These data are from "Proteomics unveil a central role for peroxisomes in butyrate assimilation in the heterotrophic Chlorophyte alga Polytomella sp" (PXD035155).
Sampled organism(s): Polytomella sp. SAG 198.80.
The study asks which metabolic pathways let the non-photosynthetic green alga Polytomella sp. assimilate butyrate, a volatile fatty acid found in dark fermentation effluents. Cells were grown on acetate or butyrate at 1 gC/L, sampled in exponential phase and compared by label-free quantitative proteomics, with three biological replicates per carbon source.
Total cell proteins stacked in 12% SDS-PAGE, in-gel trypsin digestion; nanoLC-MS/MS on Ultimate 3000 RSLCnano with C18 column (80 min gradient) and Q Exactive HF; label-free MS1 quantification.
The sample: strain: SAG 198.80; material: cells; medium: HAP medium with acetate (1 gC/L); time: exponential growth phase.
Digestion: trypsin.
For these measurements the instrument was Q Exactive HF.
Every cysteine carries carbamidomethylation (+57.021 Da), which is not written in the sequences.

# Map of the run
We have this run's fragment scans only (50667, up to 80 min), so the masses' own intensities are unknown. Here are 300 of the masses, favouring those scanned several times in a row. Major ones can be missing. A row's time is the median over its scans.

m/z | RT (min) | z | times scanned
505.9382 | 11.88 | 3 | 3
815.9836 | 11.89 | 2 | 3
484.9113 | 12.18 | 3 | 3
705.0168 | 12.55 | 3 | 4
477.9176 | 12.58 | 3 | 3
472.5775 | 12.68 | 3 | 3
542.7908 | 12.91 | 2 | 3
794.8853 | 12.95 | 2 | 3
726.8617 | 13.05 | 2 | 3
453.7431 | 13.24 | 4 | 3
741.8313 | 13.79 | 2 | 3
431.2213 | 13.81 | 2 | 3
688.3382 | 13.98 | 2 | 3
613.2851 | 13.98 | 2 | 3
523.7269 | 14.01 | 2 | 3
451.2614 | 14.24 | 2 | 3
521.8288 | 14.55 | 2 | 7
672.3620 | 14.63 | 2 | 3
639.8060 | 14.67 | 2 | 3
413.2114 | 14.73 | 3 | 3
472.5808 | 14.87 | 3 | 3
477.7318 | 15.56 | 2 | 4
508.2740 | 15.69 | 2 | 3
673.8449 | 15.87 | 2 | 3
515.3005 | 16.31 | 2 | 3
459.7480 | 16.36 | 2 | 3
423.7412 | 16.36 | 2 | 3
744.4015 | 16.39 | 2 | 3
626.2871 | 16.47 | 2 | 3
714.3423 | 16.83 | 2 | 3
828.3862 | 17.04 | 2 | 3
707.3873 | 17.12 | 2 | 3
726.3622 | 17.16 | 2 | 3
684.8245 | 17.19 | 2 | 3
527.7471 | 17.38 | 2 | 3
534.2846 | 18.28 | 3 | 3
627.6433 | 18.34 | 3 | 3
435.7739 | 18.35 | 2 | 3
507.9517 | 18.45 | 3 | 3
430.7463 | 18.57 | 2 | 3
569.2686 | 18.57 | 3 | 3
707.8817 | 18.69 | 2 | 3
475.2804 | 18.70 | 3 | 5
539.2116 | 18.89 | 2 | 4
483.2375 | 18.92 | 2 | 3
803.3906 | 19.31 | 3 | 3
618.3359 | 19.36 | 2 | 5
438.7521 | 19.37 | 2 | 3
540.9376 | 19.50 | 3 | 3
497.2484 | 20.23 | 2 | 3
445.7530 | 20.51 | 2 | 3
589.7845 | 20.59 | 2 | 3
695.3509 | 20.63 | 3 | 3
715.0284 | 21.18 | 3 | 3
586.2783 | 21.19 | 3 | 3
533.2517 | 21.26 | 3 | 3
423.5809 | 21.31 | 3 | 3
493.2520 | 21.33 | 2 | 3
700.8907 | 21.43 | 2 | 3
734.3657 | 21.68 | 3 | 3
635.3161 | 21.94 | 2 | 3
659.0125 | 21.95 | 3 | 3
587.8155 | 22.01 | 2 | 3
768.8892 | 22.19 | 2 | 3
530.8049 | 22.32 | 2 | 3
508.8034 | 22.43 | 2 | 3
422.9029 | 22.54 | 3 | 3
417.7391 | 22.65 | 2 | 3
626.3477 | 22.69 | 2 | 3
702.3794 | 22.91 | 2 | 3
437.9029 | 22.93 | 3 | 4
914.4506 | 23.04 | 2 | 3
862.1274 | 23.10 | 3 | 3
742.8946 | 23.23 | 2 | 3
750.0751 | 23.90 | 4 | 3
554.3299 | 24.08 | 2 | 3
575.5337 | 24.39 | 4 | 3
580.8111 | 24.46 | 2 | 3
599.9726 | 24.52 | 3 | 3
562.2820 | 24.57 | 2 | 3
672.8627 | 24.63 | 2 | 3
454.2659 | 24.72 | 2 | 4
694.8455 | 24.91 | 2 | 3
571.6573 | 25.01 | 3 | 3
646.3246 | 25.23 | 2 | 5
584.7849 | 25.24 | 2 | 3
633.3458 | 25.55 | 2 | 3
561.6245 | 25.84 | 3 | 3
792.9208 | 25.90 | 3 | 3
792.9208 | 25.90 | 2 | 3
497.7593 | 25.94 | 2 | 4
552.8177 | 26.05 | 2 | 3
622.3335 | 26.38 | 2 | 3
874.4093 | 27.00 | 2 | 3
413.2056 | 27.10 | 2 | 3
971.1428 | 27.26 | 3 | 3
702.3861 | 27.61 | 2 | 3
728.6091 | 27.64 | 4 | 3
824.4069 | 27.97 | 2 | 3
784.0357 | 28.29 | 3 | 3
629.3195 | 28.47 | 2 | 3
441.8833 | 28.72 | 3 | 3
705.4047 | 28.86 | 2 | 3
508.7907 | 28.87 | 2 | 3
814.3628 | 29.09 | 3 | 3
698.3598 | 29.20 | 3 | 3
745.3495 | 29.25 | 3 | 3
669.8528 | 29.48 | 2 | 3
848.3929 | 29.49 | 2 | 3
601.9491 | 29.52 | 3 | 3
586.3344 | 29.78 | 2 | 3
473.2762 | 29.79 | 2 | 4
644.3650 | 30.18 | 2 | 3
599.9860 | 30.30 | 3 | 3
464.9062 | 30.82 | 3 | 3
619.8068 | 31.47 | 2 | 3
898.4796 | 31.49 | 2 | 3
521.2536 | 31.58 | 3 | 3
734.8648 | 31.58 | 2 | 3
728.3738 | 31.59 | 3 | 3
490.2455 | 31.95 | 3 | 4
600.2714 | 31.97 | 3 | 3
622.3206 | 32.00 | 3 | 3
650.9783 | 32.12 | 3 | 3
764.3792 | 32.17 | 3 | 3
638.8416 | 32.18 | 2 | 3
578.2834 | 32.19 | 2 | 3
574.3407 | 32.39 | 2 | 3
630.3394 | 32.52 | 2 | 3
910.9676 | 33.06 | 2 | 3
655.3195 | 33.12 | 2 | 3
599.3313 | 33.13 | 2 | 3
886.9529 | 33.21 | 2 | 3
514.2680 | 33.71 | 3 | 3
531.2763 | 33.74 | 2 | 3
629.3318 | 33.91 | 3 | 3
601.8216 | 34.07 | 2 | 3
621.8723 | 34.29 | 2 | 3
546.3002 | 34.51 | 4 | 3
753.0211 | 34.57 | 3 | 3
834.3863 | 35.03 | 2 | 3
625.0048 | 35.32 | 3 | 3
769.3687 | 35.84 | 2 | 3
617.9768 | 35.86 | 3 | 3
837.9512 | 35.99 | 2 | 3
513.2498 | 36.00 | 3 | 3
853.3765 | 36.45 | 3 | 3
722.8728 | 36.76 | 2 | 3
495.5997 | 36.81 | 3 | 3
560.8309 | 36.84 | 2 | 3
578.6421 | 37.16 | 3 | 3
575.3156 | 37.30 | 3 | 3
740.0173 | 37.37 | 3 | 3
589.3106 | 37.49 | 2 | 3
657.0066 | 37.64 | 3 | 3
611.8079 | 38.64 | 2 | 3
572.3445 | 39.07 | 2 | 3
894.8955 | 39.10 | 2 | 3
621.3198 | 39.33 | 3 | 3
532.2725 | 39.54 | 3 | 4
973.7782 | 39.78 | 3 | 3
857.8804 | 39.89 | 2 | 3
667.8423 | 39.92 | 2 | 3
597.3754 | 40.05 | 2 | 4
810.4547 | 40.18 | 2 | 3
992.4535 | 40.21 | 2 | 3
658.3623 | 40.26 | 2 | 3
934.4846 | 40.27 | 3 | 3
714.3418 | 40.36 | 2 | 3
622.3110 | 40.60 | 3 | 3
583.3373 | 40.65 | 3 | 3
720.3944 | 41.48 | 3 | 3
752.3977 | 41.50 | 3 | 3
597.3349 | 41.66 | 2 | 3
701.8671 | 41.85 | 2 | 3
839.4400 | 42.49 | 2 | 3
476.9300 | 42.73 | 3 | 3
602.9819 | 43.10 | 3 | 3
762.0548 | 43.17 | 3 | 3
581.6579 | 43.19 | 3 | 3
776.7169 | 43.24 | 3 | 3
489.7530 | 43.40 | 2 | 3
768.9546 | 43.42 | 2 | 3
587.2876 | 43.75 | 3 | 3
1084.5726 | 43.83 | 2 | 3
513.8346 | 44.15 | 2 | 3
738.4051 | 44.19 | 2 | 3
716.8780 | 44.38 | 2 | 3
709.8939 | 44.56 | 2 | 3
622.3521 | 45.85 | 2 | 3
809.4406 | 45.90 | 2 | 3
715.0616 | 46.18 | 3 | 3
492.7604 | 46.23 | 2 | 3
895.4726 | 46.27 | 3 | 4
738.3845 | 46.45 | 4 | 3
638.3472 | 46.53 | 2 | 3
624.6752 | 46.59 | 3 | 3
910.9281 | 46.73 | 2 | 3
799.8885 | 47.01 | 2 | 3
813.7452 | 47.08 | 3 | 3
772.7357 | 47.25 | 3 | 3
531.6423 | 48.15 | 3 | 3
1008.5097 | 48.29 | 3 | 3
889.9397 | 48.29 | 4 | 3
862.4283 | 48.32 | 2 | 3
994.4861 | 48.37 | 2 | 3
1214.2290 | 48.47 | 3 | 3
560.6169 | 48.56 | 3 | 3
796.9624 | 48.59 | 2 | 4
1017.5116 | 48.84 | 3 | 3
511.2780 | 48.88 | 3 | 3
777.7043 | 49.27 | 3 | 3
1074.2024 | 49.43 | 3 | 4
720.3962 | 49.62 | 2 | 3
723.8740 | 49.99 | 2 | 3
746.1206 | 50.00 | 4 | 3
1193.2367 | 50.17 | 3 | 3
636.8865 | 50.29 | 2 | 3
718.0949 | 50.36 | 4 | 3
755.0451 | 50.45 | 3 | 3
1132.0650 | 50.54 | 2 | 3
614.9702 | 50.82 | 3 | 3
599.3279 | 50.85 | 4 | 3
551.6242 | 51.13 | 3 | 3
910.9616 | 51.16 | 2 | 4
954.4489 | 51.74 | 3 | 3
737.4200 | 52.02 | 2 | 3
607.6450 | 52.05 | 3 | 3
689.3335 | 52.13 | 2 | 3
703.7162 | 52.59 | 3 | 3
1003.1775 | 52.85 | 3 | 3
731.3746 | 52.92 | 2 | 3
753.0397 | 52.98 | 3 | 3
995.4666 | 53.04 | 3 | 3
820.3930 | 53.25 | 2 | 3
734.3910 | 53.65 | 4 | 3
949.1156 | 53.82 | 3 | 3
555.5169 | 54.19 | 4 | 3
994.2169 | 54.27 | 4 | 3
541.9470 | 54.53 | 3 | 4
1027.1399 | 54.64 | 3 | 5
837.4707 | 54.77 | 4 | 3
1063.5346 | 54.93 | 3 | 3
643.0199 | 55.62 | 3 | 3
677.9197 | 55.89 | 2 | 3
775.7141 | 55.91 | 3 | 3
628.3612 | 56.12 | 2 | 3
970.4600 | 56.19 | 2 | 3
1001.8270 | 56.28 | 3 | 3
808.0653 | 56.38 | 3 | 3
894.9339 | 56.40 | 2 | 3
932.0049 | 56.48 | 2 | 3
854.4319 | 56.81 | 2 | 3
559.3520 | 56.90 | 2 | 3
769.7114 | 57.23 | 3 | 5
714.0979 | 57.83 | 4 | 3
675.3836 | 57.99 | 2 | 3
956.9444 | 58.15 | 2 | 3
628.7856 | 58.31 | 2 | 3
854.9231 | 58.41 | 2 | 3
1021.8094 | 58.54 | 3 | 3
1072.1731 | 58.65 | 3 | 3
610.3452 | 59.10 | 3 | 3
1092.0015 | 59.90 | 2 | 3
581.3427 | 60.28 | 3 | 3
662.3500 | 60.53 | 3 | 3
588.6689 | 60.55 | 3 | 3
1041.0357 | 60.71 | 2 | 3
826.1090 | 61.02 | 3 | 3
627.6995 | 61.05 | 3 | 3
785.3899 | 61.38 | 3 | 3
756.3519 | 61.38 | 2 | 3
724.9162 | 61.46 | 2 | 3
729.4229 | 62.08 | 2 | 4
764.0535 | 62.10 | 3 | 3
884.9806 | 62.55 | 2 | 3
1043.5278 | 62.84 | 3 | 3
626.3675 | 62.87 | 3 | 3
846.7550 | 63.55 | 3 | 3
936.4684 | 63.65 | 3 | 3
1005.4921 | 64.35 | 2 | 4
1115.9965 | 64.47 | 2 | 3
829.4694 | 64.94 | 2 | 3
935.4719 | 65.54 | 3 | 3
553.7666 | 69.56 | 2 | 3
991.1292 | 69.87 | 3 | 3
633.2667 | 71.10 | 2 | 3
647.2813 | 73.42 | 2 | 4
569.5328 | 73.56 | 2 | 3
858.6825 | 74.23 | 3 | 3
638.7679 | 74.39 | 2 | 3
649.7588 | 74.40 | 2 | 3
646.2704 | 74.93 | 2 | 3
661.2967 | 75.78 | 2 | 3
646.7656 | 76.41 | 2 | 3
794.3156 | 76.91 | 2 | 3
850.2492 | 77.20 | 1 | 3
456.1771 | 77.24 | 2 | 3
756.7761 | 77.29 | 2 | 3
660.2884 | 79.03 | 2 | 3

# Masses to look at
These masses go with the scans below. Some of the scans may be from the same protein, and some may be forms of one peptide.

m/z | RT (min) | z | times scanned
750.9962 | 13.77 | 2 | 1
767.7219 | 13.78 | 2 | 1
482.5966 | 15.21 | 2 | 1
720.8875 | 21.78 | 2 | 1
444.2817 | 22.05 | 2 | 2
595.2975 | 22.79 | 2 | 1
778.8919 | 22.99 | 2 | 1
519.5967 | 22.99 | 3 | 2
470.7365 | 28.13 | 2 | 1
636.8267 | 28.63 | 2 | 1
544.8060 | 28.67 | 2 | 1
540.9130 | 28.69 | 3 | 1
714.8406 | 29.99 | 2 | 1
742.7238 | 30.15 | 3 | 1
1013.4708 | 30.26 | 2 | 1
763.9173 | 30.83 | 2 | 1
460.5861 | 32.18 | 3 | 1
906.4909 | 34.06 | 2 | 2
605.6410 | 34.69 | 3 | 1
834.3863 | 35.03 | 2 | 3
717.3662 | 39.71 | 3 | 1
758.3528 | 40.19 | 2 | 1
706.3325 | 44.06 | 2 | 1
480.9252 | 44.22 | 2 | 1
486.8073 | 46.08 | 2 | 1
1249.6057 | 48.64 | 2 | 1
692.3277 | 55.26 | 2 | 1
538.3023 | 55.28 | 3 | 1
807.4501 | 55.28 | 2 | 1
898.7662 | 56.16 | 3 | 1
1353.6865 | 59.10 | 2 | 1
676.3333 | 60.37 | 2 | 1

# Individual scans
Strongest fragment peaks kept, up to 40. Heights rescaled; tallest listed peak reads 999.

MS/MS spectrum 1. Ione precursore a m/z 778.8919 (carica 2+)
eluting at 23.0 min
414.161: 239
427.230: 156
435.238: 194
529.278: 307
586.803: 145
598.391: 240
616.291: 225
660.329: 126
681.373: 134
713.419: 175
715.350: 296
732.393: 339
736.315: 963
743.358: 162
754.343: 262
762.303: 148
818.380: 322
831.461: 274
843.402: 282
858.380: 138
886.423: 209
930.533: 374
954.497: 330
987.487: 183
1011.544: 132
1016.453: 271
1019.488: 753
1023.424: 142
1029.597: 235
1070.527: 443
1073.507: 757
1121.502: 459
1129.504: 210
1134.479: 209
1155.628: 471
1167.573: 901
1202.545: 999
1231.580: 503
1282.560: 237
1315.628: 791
Fragment assignments: y3 = 435.24; y5 = 681.37; y9 = 1073.51; y10 = 1202.55; y11 = 1315.63; b11 = 1282.56
ID: QLIEGGDYFVCKK
Match probability: 0.99
From: Uncharacterized protein (PPAR00522_LOCUS13487, A0A6U0WT60, Polytomella parva)

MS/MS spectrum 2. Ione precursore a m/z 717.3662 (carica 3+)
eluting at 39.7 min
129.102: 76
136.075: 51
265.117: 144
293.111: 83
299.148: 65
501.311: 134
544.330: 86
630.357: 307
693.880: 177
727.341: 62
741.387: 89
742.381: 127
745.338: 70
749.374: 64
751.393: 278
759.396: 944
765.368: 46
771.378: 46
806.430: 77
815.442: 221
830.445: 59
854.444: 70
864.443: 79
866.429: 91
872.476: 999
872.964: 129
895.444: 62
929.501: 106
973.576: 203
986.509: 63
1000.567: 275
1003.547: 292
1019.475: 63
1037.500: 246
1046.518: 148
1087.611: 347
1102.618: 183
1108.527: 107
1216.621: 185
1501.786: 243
Fragment assignments: y5 = 630.36; y6 = 759.40; b9 = 929.50; y6-H2O = 741.39; y6-NH3 = 742.38
ID: ALSRLSEATCLADEIEVNR with an M+3 precursor
Match probability: 0.60

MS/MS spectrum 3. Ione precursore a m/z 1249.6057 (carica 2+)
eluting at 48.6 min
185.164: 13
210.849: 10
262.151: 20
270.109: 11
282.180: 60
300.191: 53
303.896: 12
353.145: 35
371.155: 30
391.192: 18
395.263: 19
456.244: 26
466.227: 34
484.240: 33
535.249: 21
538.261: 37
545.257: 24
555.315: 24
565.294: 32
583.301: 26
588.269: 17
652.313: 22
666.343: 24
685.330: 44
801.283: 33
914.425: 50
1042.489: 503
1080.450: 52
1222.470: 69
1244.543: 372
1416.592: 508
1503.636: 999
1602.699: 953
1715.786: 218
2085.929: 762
Fragment assignments: y2 = 262.15; y3 = 391.19; y4 = 538.26; y5 = 685.33; y7 = 914.43; y9 = 1042.49; y11 = 1244.54; y13 = 1416.59; y14 = 1503.64; y15 = 1602.70; y16 = 1715.79; y20 = 2085.93; b3 = 300.19; b3-H2O = 282.18; b4-H2O = 395.26; a2 = 185.16; int. PDG = 270.11; int. PDGT = 371.16; int. PDGTI = 484.24
ID: VLSLPDGTIVSGDSDGATQFFESR
Match probability: 0.99
From: Anaphase-promoting complex subunit 4 WD40 domain-containing protein (PPAR00522_LOCUS15763, A0A7S0V7D4, Polytomella parva)

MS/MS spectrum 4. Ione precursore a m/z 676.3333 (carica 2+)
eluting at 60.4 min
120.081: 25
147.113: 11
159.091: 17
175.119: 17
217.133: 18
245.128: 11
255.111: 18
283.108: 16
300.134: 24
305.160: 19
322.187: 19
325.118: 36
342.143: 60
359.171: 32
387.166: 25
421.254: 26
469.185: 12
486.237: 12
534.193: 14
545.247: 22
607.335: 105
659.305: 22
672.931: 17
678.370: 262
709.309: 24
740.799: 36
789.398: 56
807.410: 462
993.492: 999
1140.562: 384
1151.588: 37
Fragment assignments: y1 = 175.12; y2 = 322.19; y3 = 421.25; y4 = 607.34; y5 = 678.37; y6 = 807.41; y7 = 993.49; y8 = 1140.56; b3 = 359.17; b4 = 545.25; y2-NH3 = 305.16; y6-H2O = 789.40; b3-NH3 = 342.14; int. PF-CO = 217.13; int. PF = 245.13; int. WEA = 387.17; int. EAWV = 486.24; F immonium = 120.08; W immonium = 159.09
ID: NPFWEAWVFR
Match probability: 0.99
From: Uncharacterized protein (PPAR00522_LOCUS54, A0A7S0Y945, Polytomella parva)

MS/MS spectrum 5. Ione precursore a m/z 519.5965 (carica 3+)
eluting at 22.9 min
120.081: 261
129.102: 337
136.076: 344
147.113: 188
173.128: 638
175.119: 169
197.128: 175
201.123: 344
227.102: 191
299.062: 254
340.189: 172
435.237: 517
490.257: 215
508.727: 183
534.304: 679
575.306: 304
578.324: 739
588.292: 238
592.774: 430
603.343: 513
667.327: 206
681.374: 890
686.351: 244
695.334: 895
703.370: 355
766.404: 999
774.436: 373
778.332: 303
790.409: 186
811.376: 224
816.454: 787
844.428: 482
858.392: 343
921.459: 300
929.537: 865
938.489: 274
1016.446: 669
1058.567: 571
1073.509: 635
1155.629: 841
Same neutral mass as scan 1, at another charge and at about the same time. Shared peaks include scan 1's y3, y5 and y9.
Fragment assignments: y1 = 147.11; y3 = 435.24; y4 = 534.30; y5 = 681.37; y6 = 844.43; y9 = 1073.51; y1-H2O = 129.10; y10-H2O²⁺ = 592.77; b7-H2O = 695.33; b8-H2O = 858.39; F immonium = 120.08; Y immonium = 136.08
ID: QLIEGGDYFVCKK
Match probability: 0.99
From: Uncharacterized protein (PPAR00522_LOCUS13487, A0A6U0WT60, Polytomella parva)
Likely interfering peptide: SLVTPELLQNKDAK [z=3] - b2 = 201.12; y6 = 703.37; y7 = 816.45; y8 = 929.54; y10 = 1155.63

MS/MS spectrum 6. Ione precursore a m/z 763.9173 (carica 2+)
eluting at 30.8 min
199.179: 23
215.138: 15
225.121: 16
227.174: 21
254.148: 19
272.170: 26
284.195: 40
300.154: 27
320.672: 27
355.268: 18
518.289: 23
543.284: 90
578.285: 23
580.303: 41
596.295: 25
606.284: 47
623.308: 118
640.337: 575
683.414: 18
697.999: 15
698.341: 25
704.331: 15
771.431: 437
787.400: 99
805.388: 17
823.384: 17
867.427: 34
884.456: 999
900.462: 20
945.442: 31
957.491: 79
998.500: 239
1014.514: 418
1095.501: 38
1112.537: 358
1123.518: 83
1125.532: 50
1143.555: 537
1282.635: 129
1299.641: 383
Fragment assignments: y4 = 518.29; y7 = 771.43; y9 = 957.49; y10 = 1014.51; y11 = 1143.56; y13 = 1299.64; b2 = 227.17; b3 = 284.20; a2 = 199.18; int. TL = 215.14; int. PGV = 254.15
ID: LLGVEGGEPGVTLER with an M+1 precursor
Match probability: 0.99
From: Anaphase-promoting complex subunit 4 WD40 domain-containing protein (PPAR00522_LOCUS15763, A0A7S0V7D4, Polytomella parva)

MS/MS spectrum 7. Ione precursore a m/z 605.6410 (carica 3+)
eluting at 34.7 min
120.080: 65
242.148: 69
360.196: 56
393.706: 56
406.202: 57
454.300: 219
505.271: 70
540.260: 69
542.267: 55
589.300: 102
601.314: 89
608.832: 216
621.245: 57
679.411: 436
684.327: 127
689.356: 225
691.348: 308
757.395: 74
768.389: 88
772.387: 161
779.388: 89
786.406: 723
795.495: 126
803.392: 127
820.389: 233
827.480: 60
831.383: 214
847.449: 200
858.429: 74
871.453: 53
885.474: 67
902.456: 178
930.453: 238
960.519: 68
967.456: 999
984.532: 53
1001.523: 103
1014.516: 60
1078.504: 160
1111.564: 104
Fragment assignments: y3 = 360.20; y6 = 689.36; y7 = 786.41; y7²⁺ = 393.71; y8 = 885.47; y9 = 984.53; y14²⁺ = 779.39; y16²⁺ = 858.43; b6 = 621.25; b8 = 831.38; b9 = 930.45; y7-H2O = 768.39; a8 = 803.39; a9 = 902.46
ID: VGTPEDPIVVPSLEGQR plus a sodium ion in place of a proton (+21.982 Da), site not determined
Match probability: 0.90
From: Uncharacterized protein (PPAR00522_LOCUS13487, A0A6U0WT60, Polytomella parva)

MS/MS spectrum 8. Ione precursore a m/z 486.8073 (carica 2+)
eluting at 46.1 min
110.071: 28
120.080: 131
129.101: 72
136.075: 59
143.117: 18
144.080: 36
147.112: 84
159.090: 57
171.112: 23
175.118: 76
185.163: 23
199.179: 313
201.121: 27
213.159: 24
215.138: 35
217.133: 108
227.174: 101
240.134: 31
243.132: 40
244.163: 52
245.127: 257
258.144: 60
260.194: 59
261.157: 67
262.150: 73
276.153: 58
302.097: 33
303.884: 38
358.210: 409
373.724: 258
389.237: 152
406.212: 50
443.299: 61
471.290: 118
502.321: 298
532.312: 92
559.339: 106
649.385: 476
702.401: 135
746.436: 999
Fragment assignments: y1 = 147.11; y2 = 276.15; y3 = 389.24; y4 = 502.32; b2 = 215.14; b4 = 471.29; y1-H2O = 129.10; y2-H2O = 258.14
ID: TIQKLIEK
Match probability: 0.70
From: Meiosis-specific nuclear structural protein 1 (PPAR00522_LOCUS6759, A0A7S0UVB2, Polytomella parva), if the peptide is right

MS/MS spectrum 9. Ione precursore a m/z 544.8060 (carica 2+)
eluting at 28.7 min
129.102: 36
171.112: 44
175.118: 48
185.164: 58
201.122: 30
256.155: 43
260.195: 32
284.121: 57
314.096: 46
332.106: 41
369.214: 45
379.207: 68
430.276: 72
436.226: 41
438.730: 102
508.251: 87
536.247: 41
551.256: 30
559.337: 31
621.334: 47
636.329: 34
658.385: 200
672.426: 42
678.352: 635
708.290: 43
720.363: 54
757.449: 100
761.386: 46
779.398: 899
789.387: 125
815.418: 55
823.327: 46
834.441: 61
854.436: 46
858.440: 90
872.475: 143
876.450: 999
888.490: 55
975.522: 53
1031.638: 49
Fragment assignments: y2 = 260.20; y5 = 559.34; y6 = 672.43; y8 = 888.49; y9 = 975.52; b2 = 201.12; y1-H2O = 129.10
ID: LSSELGIELK
Match probability: 0.75
From: Dolichyl-diphosphooligosaccharide--protein glycosyltransferase 48 kDa subunit (PPAR00522_LOCUS204, A0A7S0YD16, Polytomella parva), if the peptide is right
Likely interfering peptide: DTDVIDAIAR [z=2] - y1 = 175.12; b3 = 332.11; y4 = 430.28; y6 = 658.39; y7 = 757.45; y8 = 872.48

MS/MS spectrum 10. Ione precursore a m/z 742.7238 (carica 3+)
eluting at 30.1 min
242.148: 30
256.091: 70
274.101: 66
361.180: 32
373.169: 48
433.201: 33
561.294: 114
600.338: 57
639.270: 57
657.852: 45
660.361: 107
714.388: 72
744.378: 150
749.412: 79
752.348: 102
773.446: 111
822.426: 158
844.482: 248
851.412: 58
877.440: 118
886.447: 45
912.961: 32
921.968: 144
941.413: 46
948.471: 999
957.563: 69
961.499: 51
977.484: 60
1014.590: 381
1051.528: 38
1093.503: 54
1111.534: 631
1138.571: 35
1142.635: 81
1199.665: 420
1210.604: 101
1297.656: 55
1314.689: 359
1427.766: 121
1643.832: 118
Fragment assignments: y3 = 433.20; y4 = 561.29; y5 = 660.36; y6 = 773.45; y7 = 844.48; y8 = 957.56; y9 = 1014.59; y10 = 1142.64; y11 = 1199.67; y11²⁺ = 600.34; y12 = 1314.69; y12²⁺ = 657.85; y13 = 1427.77; y13²⁺ = 714.39; y15 = 1643.83; y15²⁺ = 822.43; y16²⁺ = 886.45; y17²⁺ = 921.97; y12-NH3 = 1297.66; y16-H2O²⁺ = 877.44; y17-H2O²⁺ = 912.96; y18-NH3²⁺ = 977.48; int. LQ = 242.15
ID: AALQAQSELDGQGLALVKEER
Match probability: 0.99
From: Uncharacterized protein (PPAR00522_LOCUS5921, A0A7S0YCV1, Polytomella parva)

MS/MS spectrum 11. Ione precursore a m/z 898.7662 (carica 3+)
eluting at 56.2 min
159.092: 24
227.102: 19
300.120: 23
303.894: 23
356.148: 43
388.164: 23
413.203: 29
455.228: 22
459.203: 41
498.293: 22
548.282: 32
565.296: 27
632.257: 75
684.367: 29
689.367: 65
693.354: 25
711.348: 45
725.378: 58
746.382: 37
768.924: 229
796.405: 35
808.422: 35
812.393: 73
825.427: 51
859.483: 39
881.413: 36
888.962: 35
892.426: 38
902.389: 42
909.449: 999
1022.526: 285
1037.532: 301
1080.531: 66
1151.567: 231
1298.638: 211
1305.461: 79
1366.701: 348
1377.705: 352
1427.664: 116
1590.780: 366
Fragment assignments: y4 = 548.28; y5 = 711.35; y6 = 812.39; y7 = 909.45; y7²⁺ = 455.23; y8 = 1022.53; y9 = 1151.57; y10 = 1298.64; y11 = 1427.66; b3 = 388.16; b4 = 459.20; b8 = 825.43; y7-NH3 = 892.43; int. EP = 227.10; int. VSEP = 413.20; int. PEEFE = 632.26
ID: MQQAPLGVSEPEEFELPTYLMER
Match probability: 0.99
From: Uncharacterized protein (PPAR00522_LOCUS5921, A0A7S0YCV1, Polytomella parva)

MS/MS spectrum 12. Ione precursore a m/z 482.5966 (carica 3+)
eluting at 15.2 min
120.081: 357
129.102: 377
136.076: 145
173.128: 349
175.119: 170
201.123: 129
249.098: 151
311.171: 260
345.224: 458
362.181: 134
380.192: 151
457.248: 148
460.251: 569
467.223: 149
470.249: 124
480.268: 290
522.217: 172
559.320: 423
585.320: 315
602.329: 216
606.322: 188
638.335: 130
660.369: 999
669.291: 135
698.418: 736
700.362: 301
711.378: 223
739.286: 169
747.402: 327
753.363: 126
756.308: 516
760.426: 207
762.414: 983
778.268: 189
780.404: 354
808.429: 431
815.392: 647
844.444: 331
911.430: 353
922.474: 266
Fragment assignments: y1 = 175.12; y3 = 345.22; y4 = 460.25; y5 = 559.32; y6 = 660.37; y7 = 747.40; y8 = 844.44; b5 = 602.33; int. PVN = 311.17; Y immonium = 136.08
ID: YKPVNPSTVDLGR
Match probability: 0.99
From: Amine oxidase domain-containing protein (PPAR00522_LOCUS11308, A0A7S0UXR5, Polytomella parva)

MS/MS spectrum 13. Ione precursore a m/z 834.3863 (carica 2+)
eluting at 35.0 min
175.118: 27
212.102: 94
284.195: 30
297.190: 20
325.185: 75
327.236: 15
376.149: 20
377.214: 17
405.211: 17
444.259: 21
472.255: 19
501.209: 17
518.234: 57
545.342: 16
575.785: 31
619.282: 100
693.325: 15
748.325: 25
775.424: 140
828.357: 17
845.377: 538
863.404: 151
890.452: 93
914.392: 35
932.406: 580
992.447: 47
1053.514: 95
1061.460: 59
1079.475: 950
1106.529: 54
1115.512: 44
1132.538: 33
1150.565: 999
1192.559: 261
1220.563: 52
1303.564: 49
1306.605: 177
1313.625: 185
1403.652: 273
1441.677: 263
Fragment assignments: y1 = 175.12; y4 = 518.23; y5 = 619.28; y6 = 748.33; y7 = 845.38; y8 = 932.41; y9 = 1079.48; y10 = 1192.56; y11 = 1306.61; y12 = 1403.65; y4-NH3 = 501.21; y7-NH3 = 828.36; y8-H2O = 914.39; y9-H2O = 1061.46; y12-H2O²⁺ = 693.33; int. PN = 212.10; int. PNI = 325.19; int. PNIF = 472.26
ID: YTPNIFSPETPMDR
Match probability: 0.99
From: Uncharacterized protein (PPAR00522_LOCUS54, A0A7S0Y945, Polytomella parva)

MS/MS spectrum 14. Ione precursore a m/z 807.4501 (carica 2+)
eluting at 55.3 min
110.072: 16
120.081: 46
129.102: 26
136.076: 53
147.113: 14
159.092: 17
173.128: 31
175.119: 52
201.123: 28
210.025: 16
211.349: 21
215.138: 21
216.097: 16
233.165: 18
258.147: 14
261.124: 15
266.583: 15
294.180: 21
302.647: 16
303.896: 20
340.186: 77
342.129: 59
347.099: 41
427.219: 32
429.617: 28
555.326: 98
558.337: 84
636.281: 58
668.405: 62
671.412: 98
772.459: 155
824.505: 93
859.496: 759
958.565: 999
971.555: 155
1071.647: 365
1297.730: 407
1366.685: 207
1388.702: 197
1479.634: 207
Fragment assignments: y1 = 175.12; y6 = 558.34; y7 = 671.41; y8 = 772.46; y9 = 859.50; y10 = 958.57; y11 = 1071.65; y13 = 1297.73; b2 = 201.12; a2 = 173.13; int. TL = 215.14; int. PEI = 340.19; int. DPE = 342.13
ID: SLDPEIVSTLAAAVAR with an M+1 precursor
Match probability: 0.99
From: Uncharacterized protein (PPAR00522_LOCUS20050, A0A7S0VK47, Polytomella parva)

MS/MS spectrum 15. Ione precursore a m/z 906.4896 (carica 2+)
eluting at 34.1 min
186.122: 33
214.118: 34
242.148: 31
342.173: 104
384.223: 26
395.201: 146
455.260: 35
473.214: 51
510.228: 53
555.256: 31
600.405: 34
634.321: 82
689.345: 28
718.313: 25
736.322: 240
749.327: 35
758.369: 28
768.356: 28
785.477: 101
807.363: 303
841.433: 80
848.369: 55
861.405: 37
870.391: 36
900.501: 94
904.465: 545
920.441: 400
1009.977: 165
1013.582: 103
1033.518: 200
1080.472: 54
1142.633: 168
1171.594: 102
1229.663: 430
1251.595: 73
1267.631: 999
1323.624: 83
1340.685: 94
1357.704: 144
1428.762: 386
Against scan 10, the neutral mass is about 414.18 Da lighter. Moved by the same mass: that scan's y9 to 600.41 (y6 here), y11 to 785.48 (y8 here), y12 to 900.50 (y9 here), y13 to 1013.58 (y10 here), y15 to 1229.66 (y12 here).
Fragment assignments: y6 = 600.41; y8 = 785.48; y9 = 900.50; y10 = 1013.58; y11 = 1142.63; y12 = 1229.66; y13 = 1357.70; y14 = 1428.76; b4 = 384.22; b5 = 455.26; y13-NH3 = 1340.69; b13-H2O = 1251.60; int. GLA = 242.15
ID: AALQAQSELDGQGLALVK
Match probability: 0.90
From: Uncharacterized protein (PPAR00522_LOCUS5921, A0A7S0YCV1, Polytomella parva)

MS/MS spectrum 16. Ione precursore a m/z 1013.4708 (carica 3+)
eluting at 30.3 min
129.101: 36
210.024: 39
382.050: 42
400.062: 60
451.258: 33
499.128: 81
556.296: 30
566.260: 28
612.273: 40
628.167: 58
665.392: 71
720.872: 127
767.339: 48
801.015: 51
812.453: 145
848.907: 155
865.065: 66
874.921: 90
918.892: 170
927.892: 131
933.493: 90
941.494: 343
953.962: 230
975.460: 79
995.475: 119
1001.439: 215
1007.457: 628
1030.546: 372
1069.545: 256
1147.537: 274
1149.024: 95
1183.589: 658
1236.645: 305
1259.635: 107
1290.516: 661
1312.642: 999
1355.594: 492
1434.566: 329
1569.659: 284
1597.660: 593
Fragment assignments: y3 = 451.26; y5 = 665.39; y6 = 812.45; y7 = 941.49; y8 = 1069.55; y9 = 1183.59; y10 = 1312.64; y11²⁺ = 720.87; y16²⁺ = 975.46; b9 = 1001.44; b12 = 1290.52; b14 = 1434.57; b15 = 1597.66; b17²⁺ = 927.89; b17-H2O²⁺ = 918.89; prec-NH3³⁺ = 1007.46
ID: ESLDAAREESSDSGYKENQEFTLYIR with an M+1 precursor
Match probability: 0.90
From: Uncharacterized protein (PPAR00522_LOCUS5921, A0A7S0YCV1, Polytomella parva)

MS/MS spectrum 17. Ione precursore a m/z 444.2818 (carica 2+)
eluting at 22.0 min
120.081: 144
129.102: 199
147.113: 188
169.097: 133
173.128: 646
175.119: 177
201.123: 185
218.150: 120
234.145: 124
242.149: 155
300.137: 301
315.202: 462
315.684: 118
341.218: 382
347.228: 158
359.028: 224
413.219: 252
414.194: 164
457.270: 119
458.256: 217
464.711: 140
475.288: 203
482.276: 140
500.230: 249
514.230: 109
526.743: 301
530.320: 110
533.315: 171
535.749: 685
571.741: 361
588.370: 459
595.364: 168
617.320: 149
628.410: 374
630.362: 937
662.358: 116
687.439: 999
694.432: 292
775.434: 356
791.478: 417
Fragment assignments: y1 = 147.11; y2 = 234.15; y3 = 347.23; y4 = 475.29; y5 = 588.37; y6 = 687.44; b2 = 201.12; y1-H2O = 129.10; y4-NH3 = 458.26; a2 = 173.13; int. VLQ = 341.22
ID: SIVLQISK
Match probability: 0.98
From: Uncharacterized protein (PPAR00522_LOCUS5921, A0A7S0YCV1, Polytomella parva)

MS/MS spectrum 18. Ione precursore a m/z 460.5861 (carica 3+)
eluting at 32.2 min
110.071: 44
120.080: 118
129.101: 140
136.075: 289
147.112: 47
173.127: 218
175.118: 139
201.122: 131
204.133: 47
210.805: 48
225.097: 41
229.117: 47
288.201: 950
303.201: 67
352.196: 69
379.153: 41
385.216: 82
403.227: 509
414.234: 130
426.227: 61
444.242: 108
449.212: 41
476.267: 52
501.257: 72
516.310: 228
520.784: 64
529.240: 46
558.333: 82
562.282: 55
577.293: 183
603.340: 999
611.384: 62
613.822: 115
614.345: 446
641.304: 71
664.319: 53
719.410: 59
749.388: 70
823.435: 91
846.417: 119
Fragment assignments: y1 = 175.12; y2 = 288.20; y3 = 403.23; y4 = 516.31; y5 = 603.34; b2 = 201.12; b4 = 444.24; b6 = 614.35; y3-H2O = 385.22; b4-H2O = 426.23; a2 = 173.13; int. DL = 229.12; int. KDLG = 414.23; Y immonium = 136.08
ID: SLKDLGYSLDIR
Match probability: 0.99
From: Dolichyl-diphosphooligosaccharide--protein glycosyltransferase 48 kDa subunit (PPAR00522_LOCUS204, A0A7S0YD16, Polytomella parva)

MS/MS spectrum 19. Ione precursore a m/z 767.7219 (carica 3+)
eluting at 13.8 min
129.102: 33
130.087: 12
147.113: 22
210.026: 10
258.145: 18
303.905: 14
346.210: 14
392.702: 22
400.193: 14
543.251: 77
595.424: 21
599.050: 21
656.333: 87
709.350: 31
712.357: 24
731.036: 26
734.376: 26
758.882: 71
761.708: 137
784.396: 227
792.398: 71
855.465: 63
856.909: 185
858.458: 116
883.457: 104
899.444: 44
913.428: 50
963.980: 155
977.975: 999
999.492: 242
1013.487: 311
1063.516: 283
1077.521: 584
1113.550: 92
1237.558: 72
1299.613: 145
Fragment assignments: y1 = 147.11; y3 = 346.21; y12²⁺ = 709.35; y13²⁺ = 758.88; b5 = 543.25; b6 = 656.33; b7 = 784.40; b7²⁺ = 392.70; b8 = 883.46; b10 = 1113.55; b12 = 1299.61; b14²⁺ = 792.40; b15²⁺ = 856.91; b17²⁺ = 977.98; b18²⁺ = 1013.49; b19²⁺ = 1077.52; y1-H2O = 129.10; y1-NH3 = 130.09; y2-NH3 = 258.15; y7-H2O = 855.47; prec-NH3³⁺ = 761.71
ID: AAREDLQVTEGEQRELEAQK with an M+1 precursor
Match probability: 0.99
From: Uncharacterized protein (PPAR00522_LOCUS5921, A0A7S0YCV1, Polytomella parva)

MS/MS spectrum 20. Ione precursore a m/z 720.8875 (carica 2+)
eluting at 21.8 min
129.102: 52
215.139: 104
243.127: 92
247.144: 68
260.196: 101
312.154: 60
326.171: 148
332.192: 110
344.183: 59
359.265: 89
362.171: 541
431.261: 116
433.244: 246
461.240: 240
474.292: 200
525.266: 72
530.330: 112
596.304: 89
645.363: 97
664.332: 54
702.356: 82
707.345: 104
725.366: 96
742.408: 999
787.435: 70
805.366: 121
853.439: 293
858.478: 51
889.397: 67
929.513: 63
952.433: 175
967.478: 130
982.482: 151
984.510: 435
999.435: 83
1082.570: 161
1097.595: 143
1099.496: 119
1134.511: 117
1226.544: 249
Fragment assignments: y3 = 332.19; y4 = 431.26; y5 = 530.33; y6 = 645.36; y7 = 742.41; y9 = 984.51; y10 = 1097.60; b3 = 344.18; y1-H2O = 129.10; y8-NH3 = 853.44; y9-NH3 = 967.48; b3-H2O = 326.17; a2 = 215.14; int. PDV = 312.15; int. PDVVN = 525.27; int. PDVVNA = 596.30
ID: ELTLNQPDVVNAK
Match probability: 0.99
From: Amine oxidase domain-containing protein (PPAR00522_LOCUS11308, A0A7S0UXR5, Polytomella parva)

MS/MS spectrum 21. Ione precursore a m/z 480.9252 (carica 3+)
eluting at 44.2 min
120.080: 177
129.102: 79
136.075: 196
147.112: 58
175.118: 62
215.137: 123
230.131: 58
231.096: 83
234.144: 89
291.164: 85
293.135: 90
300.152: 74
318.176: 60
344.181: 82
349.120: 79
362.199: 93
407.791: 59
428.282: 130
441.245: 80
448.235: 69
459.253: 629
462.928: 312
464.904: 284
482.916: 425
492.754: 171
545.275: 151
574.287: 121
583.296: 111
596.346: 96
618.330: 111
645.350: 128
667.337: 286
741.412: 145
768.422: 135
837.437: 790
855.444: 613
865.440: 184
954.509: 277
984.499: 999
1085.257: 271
Same neutral mass as scan 20, in a different charge state, but 22 min later. The peaks in common include scan 20's b3, y6 and y9.
Fragment assignments: y1 = 147.11; y6 = 645.35; y9 = 984.50; y9²⁺ = 492.75; b3 = 344.18; y1-H2O = 129.10; a2 = 215.14
ID: ELTLNQPDVVNAK
Match probability: 0.85
From: Amine oxidase domain-containing protein (PPAR00522_LOCUS11308, A0A7S0UXR5, Polytomella parva)

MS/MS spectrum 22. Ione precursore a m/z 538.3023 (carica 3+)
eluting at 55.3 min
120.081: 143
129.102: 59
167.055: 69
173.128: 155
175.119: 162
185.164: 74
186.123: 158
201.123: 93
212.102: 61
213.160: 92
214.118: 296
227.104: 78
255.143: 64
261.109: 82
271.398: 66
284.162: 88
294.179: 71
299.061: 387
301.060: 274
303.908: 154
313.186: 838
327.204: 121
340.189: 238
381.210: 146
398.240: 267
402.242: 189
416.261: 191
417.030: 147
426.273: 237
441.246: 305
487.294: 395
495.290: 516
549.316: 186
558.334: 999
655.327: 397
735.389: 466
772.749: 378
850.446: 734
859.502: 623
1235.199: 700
Fragment assignments: y1 = 175.12; y4 = 416.26; y5 = 487.29; y6 = 558.33; y9 = 859.50; b2 = 201.12; b6 = 655.33; a2 = 173.13; int. AAA = 214.12; int. AAAV = 313.19; int. LAAA = 327.20
ID: SLDPEIVSTLAAAVAR
Match probability: 0.90
From: Uncharacterized protein (PPAR00522_LOCUS20050, A0A7S0VK47, Polytomella parva)

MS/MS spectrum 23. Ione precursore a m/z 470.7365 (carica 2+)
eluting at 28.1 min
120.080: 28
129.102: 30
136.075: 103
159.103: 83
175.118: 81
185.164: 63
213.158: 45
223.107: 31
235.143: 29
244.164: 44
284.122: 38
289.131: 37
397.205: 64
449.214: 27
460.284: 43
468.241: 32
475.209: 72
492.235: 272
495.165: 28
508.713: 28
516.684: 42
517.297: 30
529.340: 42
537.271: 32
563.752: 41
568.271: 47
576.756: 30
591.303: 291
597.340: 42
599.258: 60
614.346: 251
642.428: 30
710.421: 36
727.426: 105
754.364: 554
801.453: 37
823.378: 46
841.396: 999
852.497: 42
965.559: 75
Fragment assignments: y1 = 175.12; y3 = 492.24; y4 = 591.30; y5 = 754.36; y6 = 841.40; y2-NH3 = 289.13; y3-NH3 = 475.21; y6-H2O = 823.38; int. YVW = 449.21; Y immonium = 136.08
ID: VSYVWMR
Match probability: 0.99
From: Amine oxidase domain-containing protein (PPAR00522_LOCUS11308, A0A7S0UXR5, Polytomella parva)

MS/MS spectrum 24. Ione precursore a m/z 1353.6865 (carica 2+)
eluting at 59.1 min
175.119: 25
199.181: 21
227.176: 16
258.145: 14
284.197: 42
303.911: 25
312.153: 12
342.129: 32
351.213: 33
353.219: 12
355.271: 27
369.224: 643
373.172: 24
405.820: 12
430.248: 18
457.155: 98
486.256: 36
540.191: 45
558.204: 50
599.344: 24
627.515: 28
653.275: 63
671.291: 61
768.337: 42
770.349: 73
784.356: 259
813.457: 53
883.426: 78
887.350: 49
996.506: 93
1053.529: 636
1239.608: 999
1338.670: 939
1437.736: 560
Fragment assignments: y1 = 175.12; y3 = 369.22; y7 = 784.36; y8 = 883.43; y9 = 996.51; y10 = 1053.53; y11 = 1239.61; y12 = 1338.67; y13 = 1437.74; b2 = 227.18; b3 = 284.20; b6 = 599.34; y3-H2O = 351.21; a2 = 199.18; int. GVT = 258.15; int. DPE = 342.13; int. GVTD = 373.17; int. DPED = 457.16; int. PEDDT = 558.20; int. PEDDTI = 671.29
ID: IIGVTDPEDDTIVVWGLVGENDPPR
Match probability: 0.99
From: Uncharacterized protein (PPAR00522_LOCUS13487, A0A6U0WT60, Polytomella parva)

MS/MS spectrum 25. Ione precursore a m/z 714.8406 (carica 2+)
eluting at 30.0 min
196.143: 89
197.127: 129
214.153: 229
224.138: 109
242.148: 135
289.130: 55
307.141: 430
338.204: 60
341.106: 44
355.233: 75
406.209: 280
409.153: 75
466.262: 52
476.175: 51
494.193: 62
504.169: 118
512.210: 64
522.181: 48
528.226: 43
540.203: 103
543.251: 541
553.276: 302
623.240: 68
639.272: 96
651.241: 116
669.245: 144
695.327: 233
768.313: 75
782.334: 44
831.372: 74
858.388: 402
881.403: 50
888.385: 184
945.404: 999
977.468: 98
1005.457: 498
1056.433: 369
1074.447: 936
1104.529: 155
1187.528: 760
Against scan 5, the neutral mass is about 128.10 Da lighter. Moved by the same mass: scan 5's y3 to 307.14 (y2 here), y4 to 406.21 (y3 here), y5 to 553.28 (y4 here), y9 to 945.40 (y8 here).
Fragment assignments: y2 = 307.14; y3 = 406.21; y4 = 553.28; y6 = 831.37; y7 = 888.39; y8 = 945.40; y9 = 1074.45; y10 = 1187.53; b2 = 242.15; b3 = 355.23; y2-H2O = 289.13; y9-H2O = 1056.43; b2-H2O = 224.14; b3-NH3 = 338.20; b4-H2O = 466.26; b7-H2O = 695.33; b8-H2O = 858.39; b9-H2O = 1005.46; b10-H2O = 1104.53; a2 = 214.15
ID: QLIEGGDYFVCK
Match probability: 0.99
From: Uncharacterized protein (PPAR00522_LOCUS13487, A0A6U0WT60, Polytomella parva)

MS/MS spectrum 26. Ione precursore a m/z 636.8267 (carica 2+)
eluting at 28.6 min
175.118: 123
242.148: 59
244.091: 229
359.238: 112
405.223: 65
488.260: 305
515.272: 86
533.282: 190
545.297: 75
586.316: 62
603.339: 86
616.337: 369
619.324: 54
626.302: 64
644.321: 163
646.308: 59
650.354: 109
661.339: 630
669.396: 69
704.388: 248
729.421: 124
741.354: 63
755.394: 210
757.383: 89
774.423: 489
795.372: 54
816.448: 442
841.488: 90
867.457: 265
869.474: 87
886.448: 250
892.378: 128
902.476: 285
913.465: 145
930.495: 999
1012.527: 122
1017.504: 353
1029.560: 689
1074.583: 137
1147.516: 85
Fragment assignments: y1 = 175.12; y3 = 359.24; y5 = 545.30; y6 = 616.34; y7 = 729.42; y8 = 816.45; y9 = 930.50; y10 = 1029.56; b2 = 244.09; y9-NH3 = 913.47; y10-NH3 = 1012.53
ID: DQVNSLAADLAR
Match probability: 0.99
From: Uncharacterized protein (PPAR00522_LOCUS4448, A0A7S0UP36, Polytomella parva)

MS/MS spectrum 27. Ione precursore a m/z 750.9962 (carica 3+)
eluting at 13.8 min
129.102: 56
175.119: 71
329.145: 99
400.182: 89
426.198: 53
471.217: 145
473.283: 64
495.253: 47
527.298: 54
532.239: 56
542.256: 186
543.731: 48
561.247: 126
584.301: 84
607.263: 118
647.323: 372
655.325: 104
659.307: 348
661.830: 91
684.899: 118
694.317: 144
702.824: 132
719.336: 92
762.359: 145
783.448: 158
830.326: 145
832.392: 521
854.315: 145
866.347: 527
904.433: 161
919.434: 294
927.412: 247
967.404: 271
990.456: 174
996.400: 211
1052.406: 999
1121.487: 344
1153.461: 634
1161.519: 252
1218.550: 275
Fragment assignments: y1 = 175.12; y5 = 607.26; y8 = 866.35; y10 = 1052.41; y11 = 1153.46; b4 = 329.15; b5 = 400.18; b6 = 471.22; b7 = 542.26
ID: AAADAAAIAAGENTGEDGSSESER with an M+1 precursor
Match probability: 0.85
Alternative assignments: AAADAAAIAAGEN[+0.9840]TGEDGSSESER (0.05)
The extra dalton could be deamidation or an isotope peak.
From: Uncharacterized protein (PPAR00522_LOCUS5921, A0A7S0YCV1, Polytomella parva)

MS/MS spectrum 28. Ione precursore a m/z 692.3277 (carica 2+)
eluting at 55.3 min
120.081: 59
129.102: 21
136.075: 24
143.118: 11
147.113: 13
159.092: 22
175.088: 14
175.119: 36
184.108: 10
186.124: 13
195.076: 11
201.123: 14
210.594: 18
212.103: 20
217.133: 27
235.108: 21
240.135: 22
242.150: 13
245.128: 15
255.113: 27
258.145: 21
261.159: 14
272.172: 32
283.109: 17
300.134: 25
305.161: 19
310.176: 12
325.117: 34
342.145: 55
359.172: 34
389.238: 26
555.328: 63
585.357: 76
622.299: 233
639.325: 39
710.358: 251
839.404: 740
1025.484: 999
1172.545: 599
Compared with scan 4, the neutral mass is about 31.99 Da heavier. Recurring here: scan 4's b3 and y1. Moved by the same mass: that scan's y4 to 639.33, y5 to 710.36, y6 to 839.40, y7 to 1025.48, y8 to 1172.55.
Fragment assignments: y1 = 175.12; y4 = 639.33; y5 = 710.36; y6 = 839.40; y7 = 1025.48; y8 = 1172.55; b2 = 212.10; b3 = 359.17; y2-NH3 = 305.16; y4-NH3 = 622.30; b2-NH3 = 195.08; b3-NH3 = 342.15; a2 = 184.11; int. PF-CO = 217.13; int. PF = 245.13; F immonium = 120.08; W immonium = 159.09
ID: NPFWEAW[+31.9898]VFR
Match probability: 0.90
From: Uncharacterized protein (PPAR00522_LOCUS54, A0A7S0Y945, Polytomella parva)

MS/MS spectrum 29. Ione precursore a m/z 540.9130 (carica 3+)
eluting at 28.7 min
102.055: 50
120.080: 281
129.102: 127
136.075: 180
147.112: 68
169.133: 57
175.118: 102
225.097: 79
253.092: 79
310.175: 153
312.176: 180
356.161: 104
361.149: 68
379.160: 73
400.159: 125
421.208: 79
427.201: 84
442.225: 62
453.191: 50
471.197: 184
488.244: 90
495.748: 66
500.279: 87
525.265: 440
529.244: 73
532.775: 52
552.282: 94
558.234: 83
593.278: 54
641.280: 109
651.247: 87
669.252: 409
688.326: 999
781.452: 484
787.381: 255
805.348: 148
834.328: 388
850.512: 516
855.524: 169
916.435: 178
Fragment assignments: no assignments
ID: unassigned

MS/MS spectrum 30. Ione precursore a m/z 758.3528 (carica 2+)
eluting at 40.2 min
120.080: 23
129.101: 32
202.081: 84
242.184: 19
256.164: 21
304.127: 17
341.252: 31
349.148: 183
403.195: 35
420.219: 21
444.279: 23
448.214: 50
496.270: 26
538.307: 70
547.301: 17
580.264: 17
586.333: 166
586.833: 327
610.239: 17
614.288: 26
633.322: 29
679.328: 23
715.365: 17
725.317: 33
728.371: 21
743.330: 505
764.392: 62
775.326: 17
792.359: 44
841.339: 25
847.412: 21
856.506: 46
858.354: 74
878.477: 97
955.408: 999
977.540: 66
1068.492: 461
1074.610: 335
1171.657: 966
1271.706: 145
Fragment assignments: y4 = 614.29; y5 = 743.33; y6 = 858.35; y7 = 955.41; y8 = 1068.49; b2 = 202.08; b3 = 349.15; b4 = 448.21; y5-H2O = 725.32; a4 = 420.22; F immonium = 120.08
ID: SNFVIPDEREFY
Match probability: 0.99
From: Uncharacterized protein (PPAR00522_LOCUS54, A0A7S0Y945, Polytomella parva)

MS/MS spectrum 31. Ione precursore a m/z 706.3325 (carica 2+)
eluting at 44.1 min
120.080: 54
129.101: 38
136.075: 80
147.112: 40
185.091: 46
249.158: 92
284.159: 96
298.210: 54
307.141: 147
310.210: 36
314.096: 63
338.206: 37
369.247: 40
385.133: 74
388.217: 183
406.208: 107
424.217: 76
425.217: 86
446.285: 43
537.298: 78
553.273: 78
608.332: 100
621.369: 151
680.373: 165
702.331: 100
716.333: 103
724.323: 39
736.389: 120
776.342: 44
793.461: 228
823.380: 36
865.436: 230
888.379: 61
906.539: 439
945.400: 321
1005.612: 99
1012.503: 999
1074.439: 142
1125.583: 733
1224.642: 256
Compared with scan 25, this peptide measures about 17.02 Da lighter. Recurring here: scan 25's y2, y3, y4, y7, y8 and y9.
Fragment assignments: y1 = 147.11; y2 = 307.14; y3 = 406.21; y4 = 553.27; y5 = 716.33; y7 = 888.38; y8 = 945.40; y9 = 1074.44; b3 = 338.21; y1-H2O = 129.10; a3 = 310.21; F immonium = 120.08; Y immonium = 136.08
ID: [-17.0265]-QLIEGGDYFVCK
Match probability: 0.99
From: Uncharacterized protein (PPAR00522_LOCUS13487, A0A6U0WT60, Polytomella parva)

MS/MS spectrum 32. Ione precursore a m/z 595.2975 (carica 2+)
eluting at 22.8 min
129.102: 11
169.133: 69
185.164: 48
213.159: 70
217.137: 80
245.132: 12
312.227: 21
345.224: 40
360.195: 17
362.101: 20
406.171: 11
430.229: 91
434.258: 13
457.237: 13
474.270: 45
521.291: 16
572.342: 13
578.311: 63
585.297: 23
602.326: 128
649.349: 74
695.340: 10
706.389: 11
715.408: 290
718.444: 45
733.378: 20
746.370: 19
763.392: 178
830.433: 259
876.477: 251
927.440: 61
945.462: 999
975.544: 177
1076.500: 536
Fragment assignments: y5 = 602.33; y7 = 830.43; y8 = 945.46; y9 = 1076.50; b2 = 245.13; y1-H2O = 129.10; y5-NH3 = 585.30; a2 = 217.14
ID: IMDVEIMNPK
Match probability: 0.90
From: Uncharacterized protein (PPAR00522_LOCUS1181, A0A7S0UPY1, Polytomella parva)
Likely interfering peptide: VLVLNAGSSSLK [z=2] - b2 = 213.16; b3 = 312.23; y4 = 434.26; y5 = 521.29; y6 = 578.31; y7 = 649.35

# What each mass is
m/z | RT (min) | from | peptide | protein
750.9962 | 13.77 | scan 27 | AAADAAAIAAGENTGEDGSSESER with an M+1 precursor | Uncharacterized protein (A0A7S0YCV1)
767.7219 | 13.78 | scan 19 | AAREDLQVTEGEQRELEAQK with an M+1 precursor | Uncharacterized protein (A0A7S0YCV1)
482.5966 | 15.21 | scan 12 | YKPVNPSTVDLGR | Amine oxidase domain-containing protein (A0A7S0UXR5)
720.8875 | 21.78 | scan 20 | ELTLNQPDVVNAK | Amine oxidase domain-containing protein (A0A7S0UXR5)
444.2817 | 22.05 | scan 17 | SIVLQISK | Uncharacterized protein (A0A7S0YCV1)
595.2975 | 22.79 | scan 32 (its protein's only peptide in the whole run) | IMDVEIMNPK | Uncharacterized protein (A0A7S0UPY1) (rests on one peptide)
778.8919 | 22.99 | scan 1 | QLIEGGDYFVCKK | Uncharacterized protein (A0A6U0WT60)
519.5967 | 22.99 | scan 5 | QLIEGGDYFVCKK | Uncharacterized protein (A0A6U0WT60)
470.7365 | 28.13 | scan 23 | VSYVWMR | Amine oxidase domain-containing protein (A0A7S0UXR5)
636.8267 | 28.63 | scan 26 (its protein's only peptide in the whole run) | DQVNSLAADLAR | Uncharacterized protein (A0A7S0UP36) (rests on one peptide)
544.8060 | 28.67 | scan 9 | LSSELGIELK (uncertain) | Dolichyl-diphosphooligosaccharide--protein glycosyltransferase 48 kDa subunit (A0A7S0YD16), if the peptide is right
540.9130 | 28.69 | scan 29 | no label | -
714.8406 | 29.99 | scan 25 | QLIEGGDYFVCK | Uncharacterized protein (A0A6U0WT60)
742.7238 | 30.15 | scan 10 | AALQAQSELDGQGLALVKEER | Uncharacterized protein (A0A7S0YCV1)
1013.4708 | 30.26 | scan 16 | ESLDAAREESSDSGYKENQEFTLYIR with an M+1 precursor | Uncharacterized protein (A0A7S0YCV1)
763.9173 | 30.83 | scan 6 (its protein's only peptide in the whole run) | LLGVEGGEPGVTLER with an M+1 precursor | Anaphase-promoting complex subunit 4 WD40 domain-containing protein (A0A7S0V7D4) (rests on one peptide)
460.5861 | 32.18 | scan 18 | SLKDLGYSLDIR | Dolichyl-diphosphooligosaccharide--protein glycosyltransferase 48 kDa subunit (A0A7S0YD16)
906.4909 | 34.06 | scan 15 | AALQAQSELDGQGLALVK | Uncharacterized protein (A0A7S0YCV1)
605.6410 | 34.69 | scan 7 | VGTPEDPIVVPSLEGQR plus a sodium ion in place of a proton (+21.982 Da), site not determined | Uncharacterized protein (A0A6U0WT60)
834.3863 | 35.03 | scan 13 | YTPNIFSPETPMDR | Uncharacterized protein (A0A7S0Y945)
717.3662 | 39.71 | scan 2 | ALSRLSEATCLADEIEVNR with an M+3 precursor (uncertain) | -
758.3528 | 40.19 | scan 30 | SNFVIPDEREFY | Uncharacterized protein (A0A7S0Y945)
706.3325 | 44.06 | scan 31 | [-17.0265]-QLIEGGDYFVCK | Uncharacterized protein (A0A6U0WT60)
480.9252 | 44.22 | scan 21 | ELTLNQPDVVNAK | Amine oxidase domain-containing protein (A0A7S0UXR5)
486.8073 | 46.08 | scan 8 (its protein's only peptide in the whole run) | TIQKLIEK (uncertain) | Meiosis-specific nuclear structural protein 1 (A0A7S0UVB2), if the peptide is right (rests on one peptide)
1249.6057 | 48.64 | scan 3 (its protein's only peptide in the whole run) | VLSLPDGTIVSGDSDGATQFFESR | Anaphase-promoting complex subunit 4 WD40 domain-containing protein (A0A7S0V7D4) (rests on one peptide)
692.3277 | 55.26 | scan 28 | NPFWEAW[+31.9898]VFR | Uncharacterized protein (A0A7S0Y945)
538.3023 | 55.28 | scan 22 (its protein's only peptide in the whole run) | SLDPEIVSTLAAAVAR | Uncharacterized protein (A0A7S0VK47) (rests on one peptide)
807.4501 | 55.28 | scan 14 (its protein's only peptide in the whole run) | SLDPEIVSTLAAAVAR with an M+1 precursor | Uncharacterized protein (A0A7S0VK47) (rests on one peptide)
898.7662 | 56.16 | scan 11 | MQQAPLGVSEPEEFELPTYLMER | Uncharacterized protein (A0A7S0YCV1)
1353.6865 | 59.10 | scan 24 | IIGVTDPEDDTIVVWGLVGENDPPR | Uncharacterized protein (A0A6U0WT60)
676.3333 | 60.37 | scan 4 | NPFWEAWVFR | Uncharacterized protein (A0A7S0Y945)

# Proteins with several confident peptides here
- Scans 1, 5, 7, 24, 25 and 31: 4 peptides of Uncharacterized protein (PPAR00522_LOCUS13487, A0A6U0WT60, Polytomella parva). These scans cover residues 86-140 of its 164 residues.
- Scans 3 and 6: 2 peptides of Anaphase-promoting complex subunit 4 WD40 domain-containing protein (PPAR00522_LOCUS15763, A0A7S0V7D4, Polytomella parva). These scans cover residues 159-173 and 235-258 of its 335 residues.
- Scans 4, 13, 28 and 30: 3 peptides of Uncharacterized protein (PPAR00522_LOCUS54, A0A7S0Y945, Polytomella parva). These scans cover residues 39-52, 60-69 and 127-138 of its 138 residues.
- Scans 10, 11, 15, 16, 17, 19 and 27: 7 peptides of Uncharacterized protein (PPAR00522_LOCUS5921, A0A7S0YCV1, Polytomella parva). These scans cover residues 178-185, 212-232, 248-267, 272-297, 485-507 and 615-638 of its 724 residues.
- Scans 12, 20, 21 and 23: 3 peptides of Amine oxidase domain-containing protein (PPAR00522_LOCUS11308, A0A7S0UXR5, Polytomella parva). These scans cover residues 89-95, 370-382 and 480-492 of its 508 residues.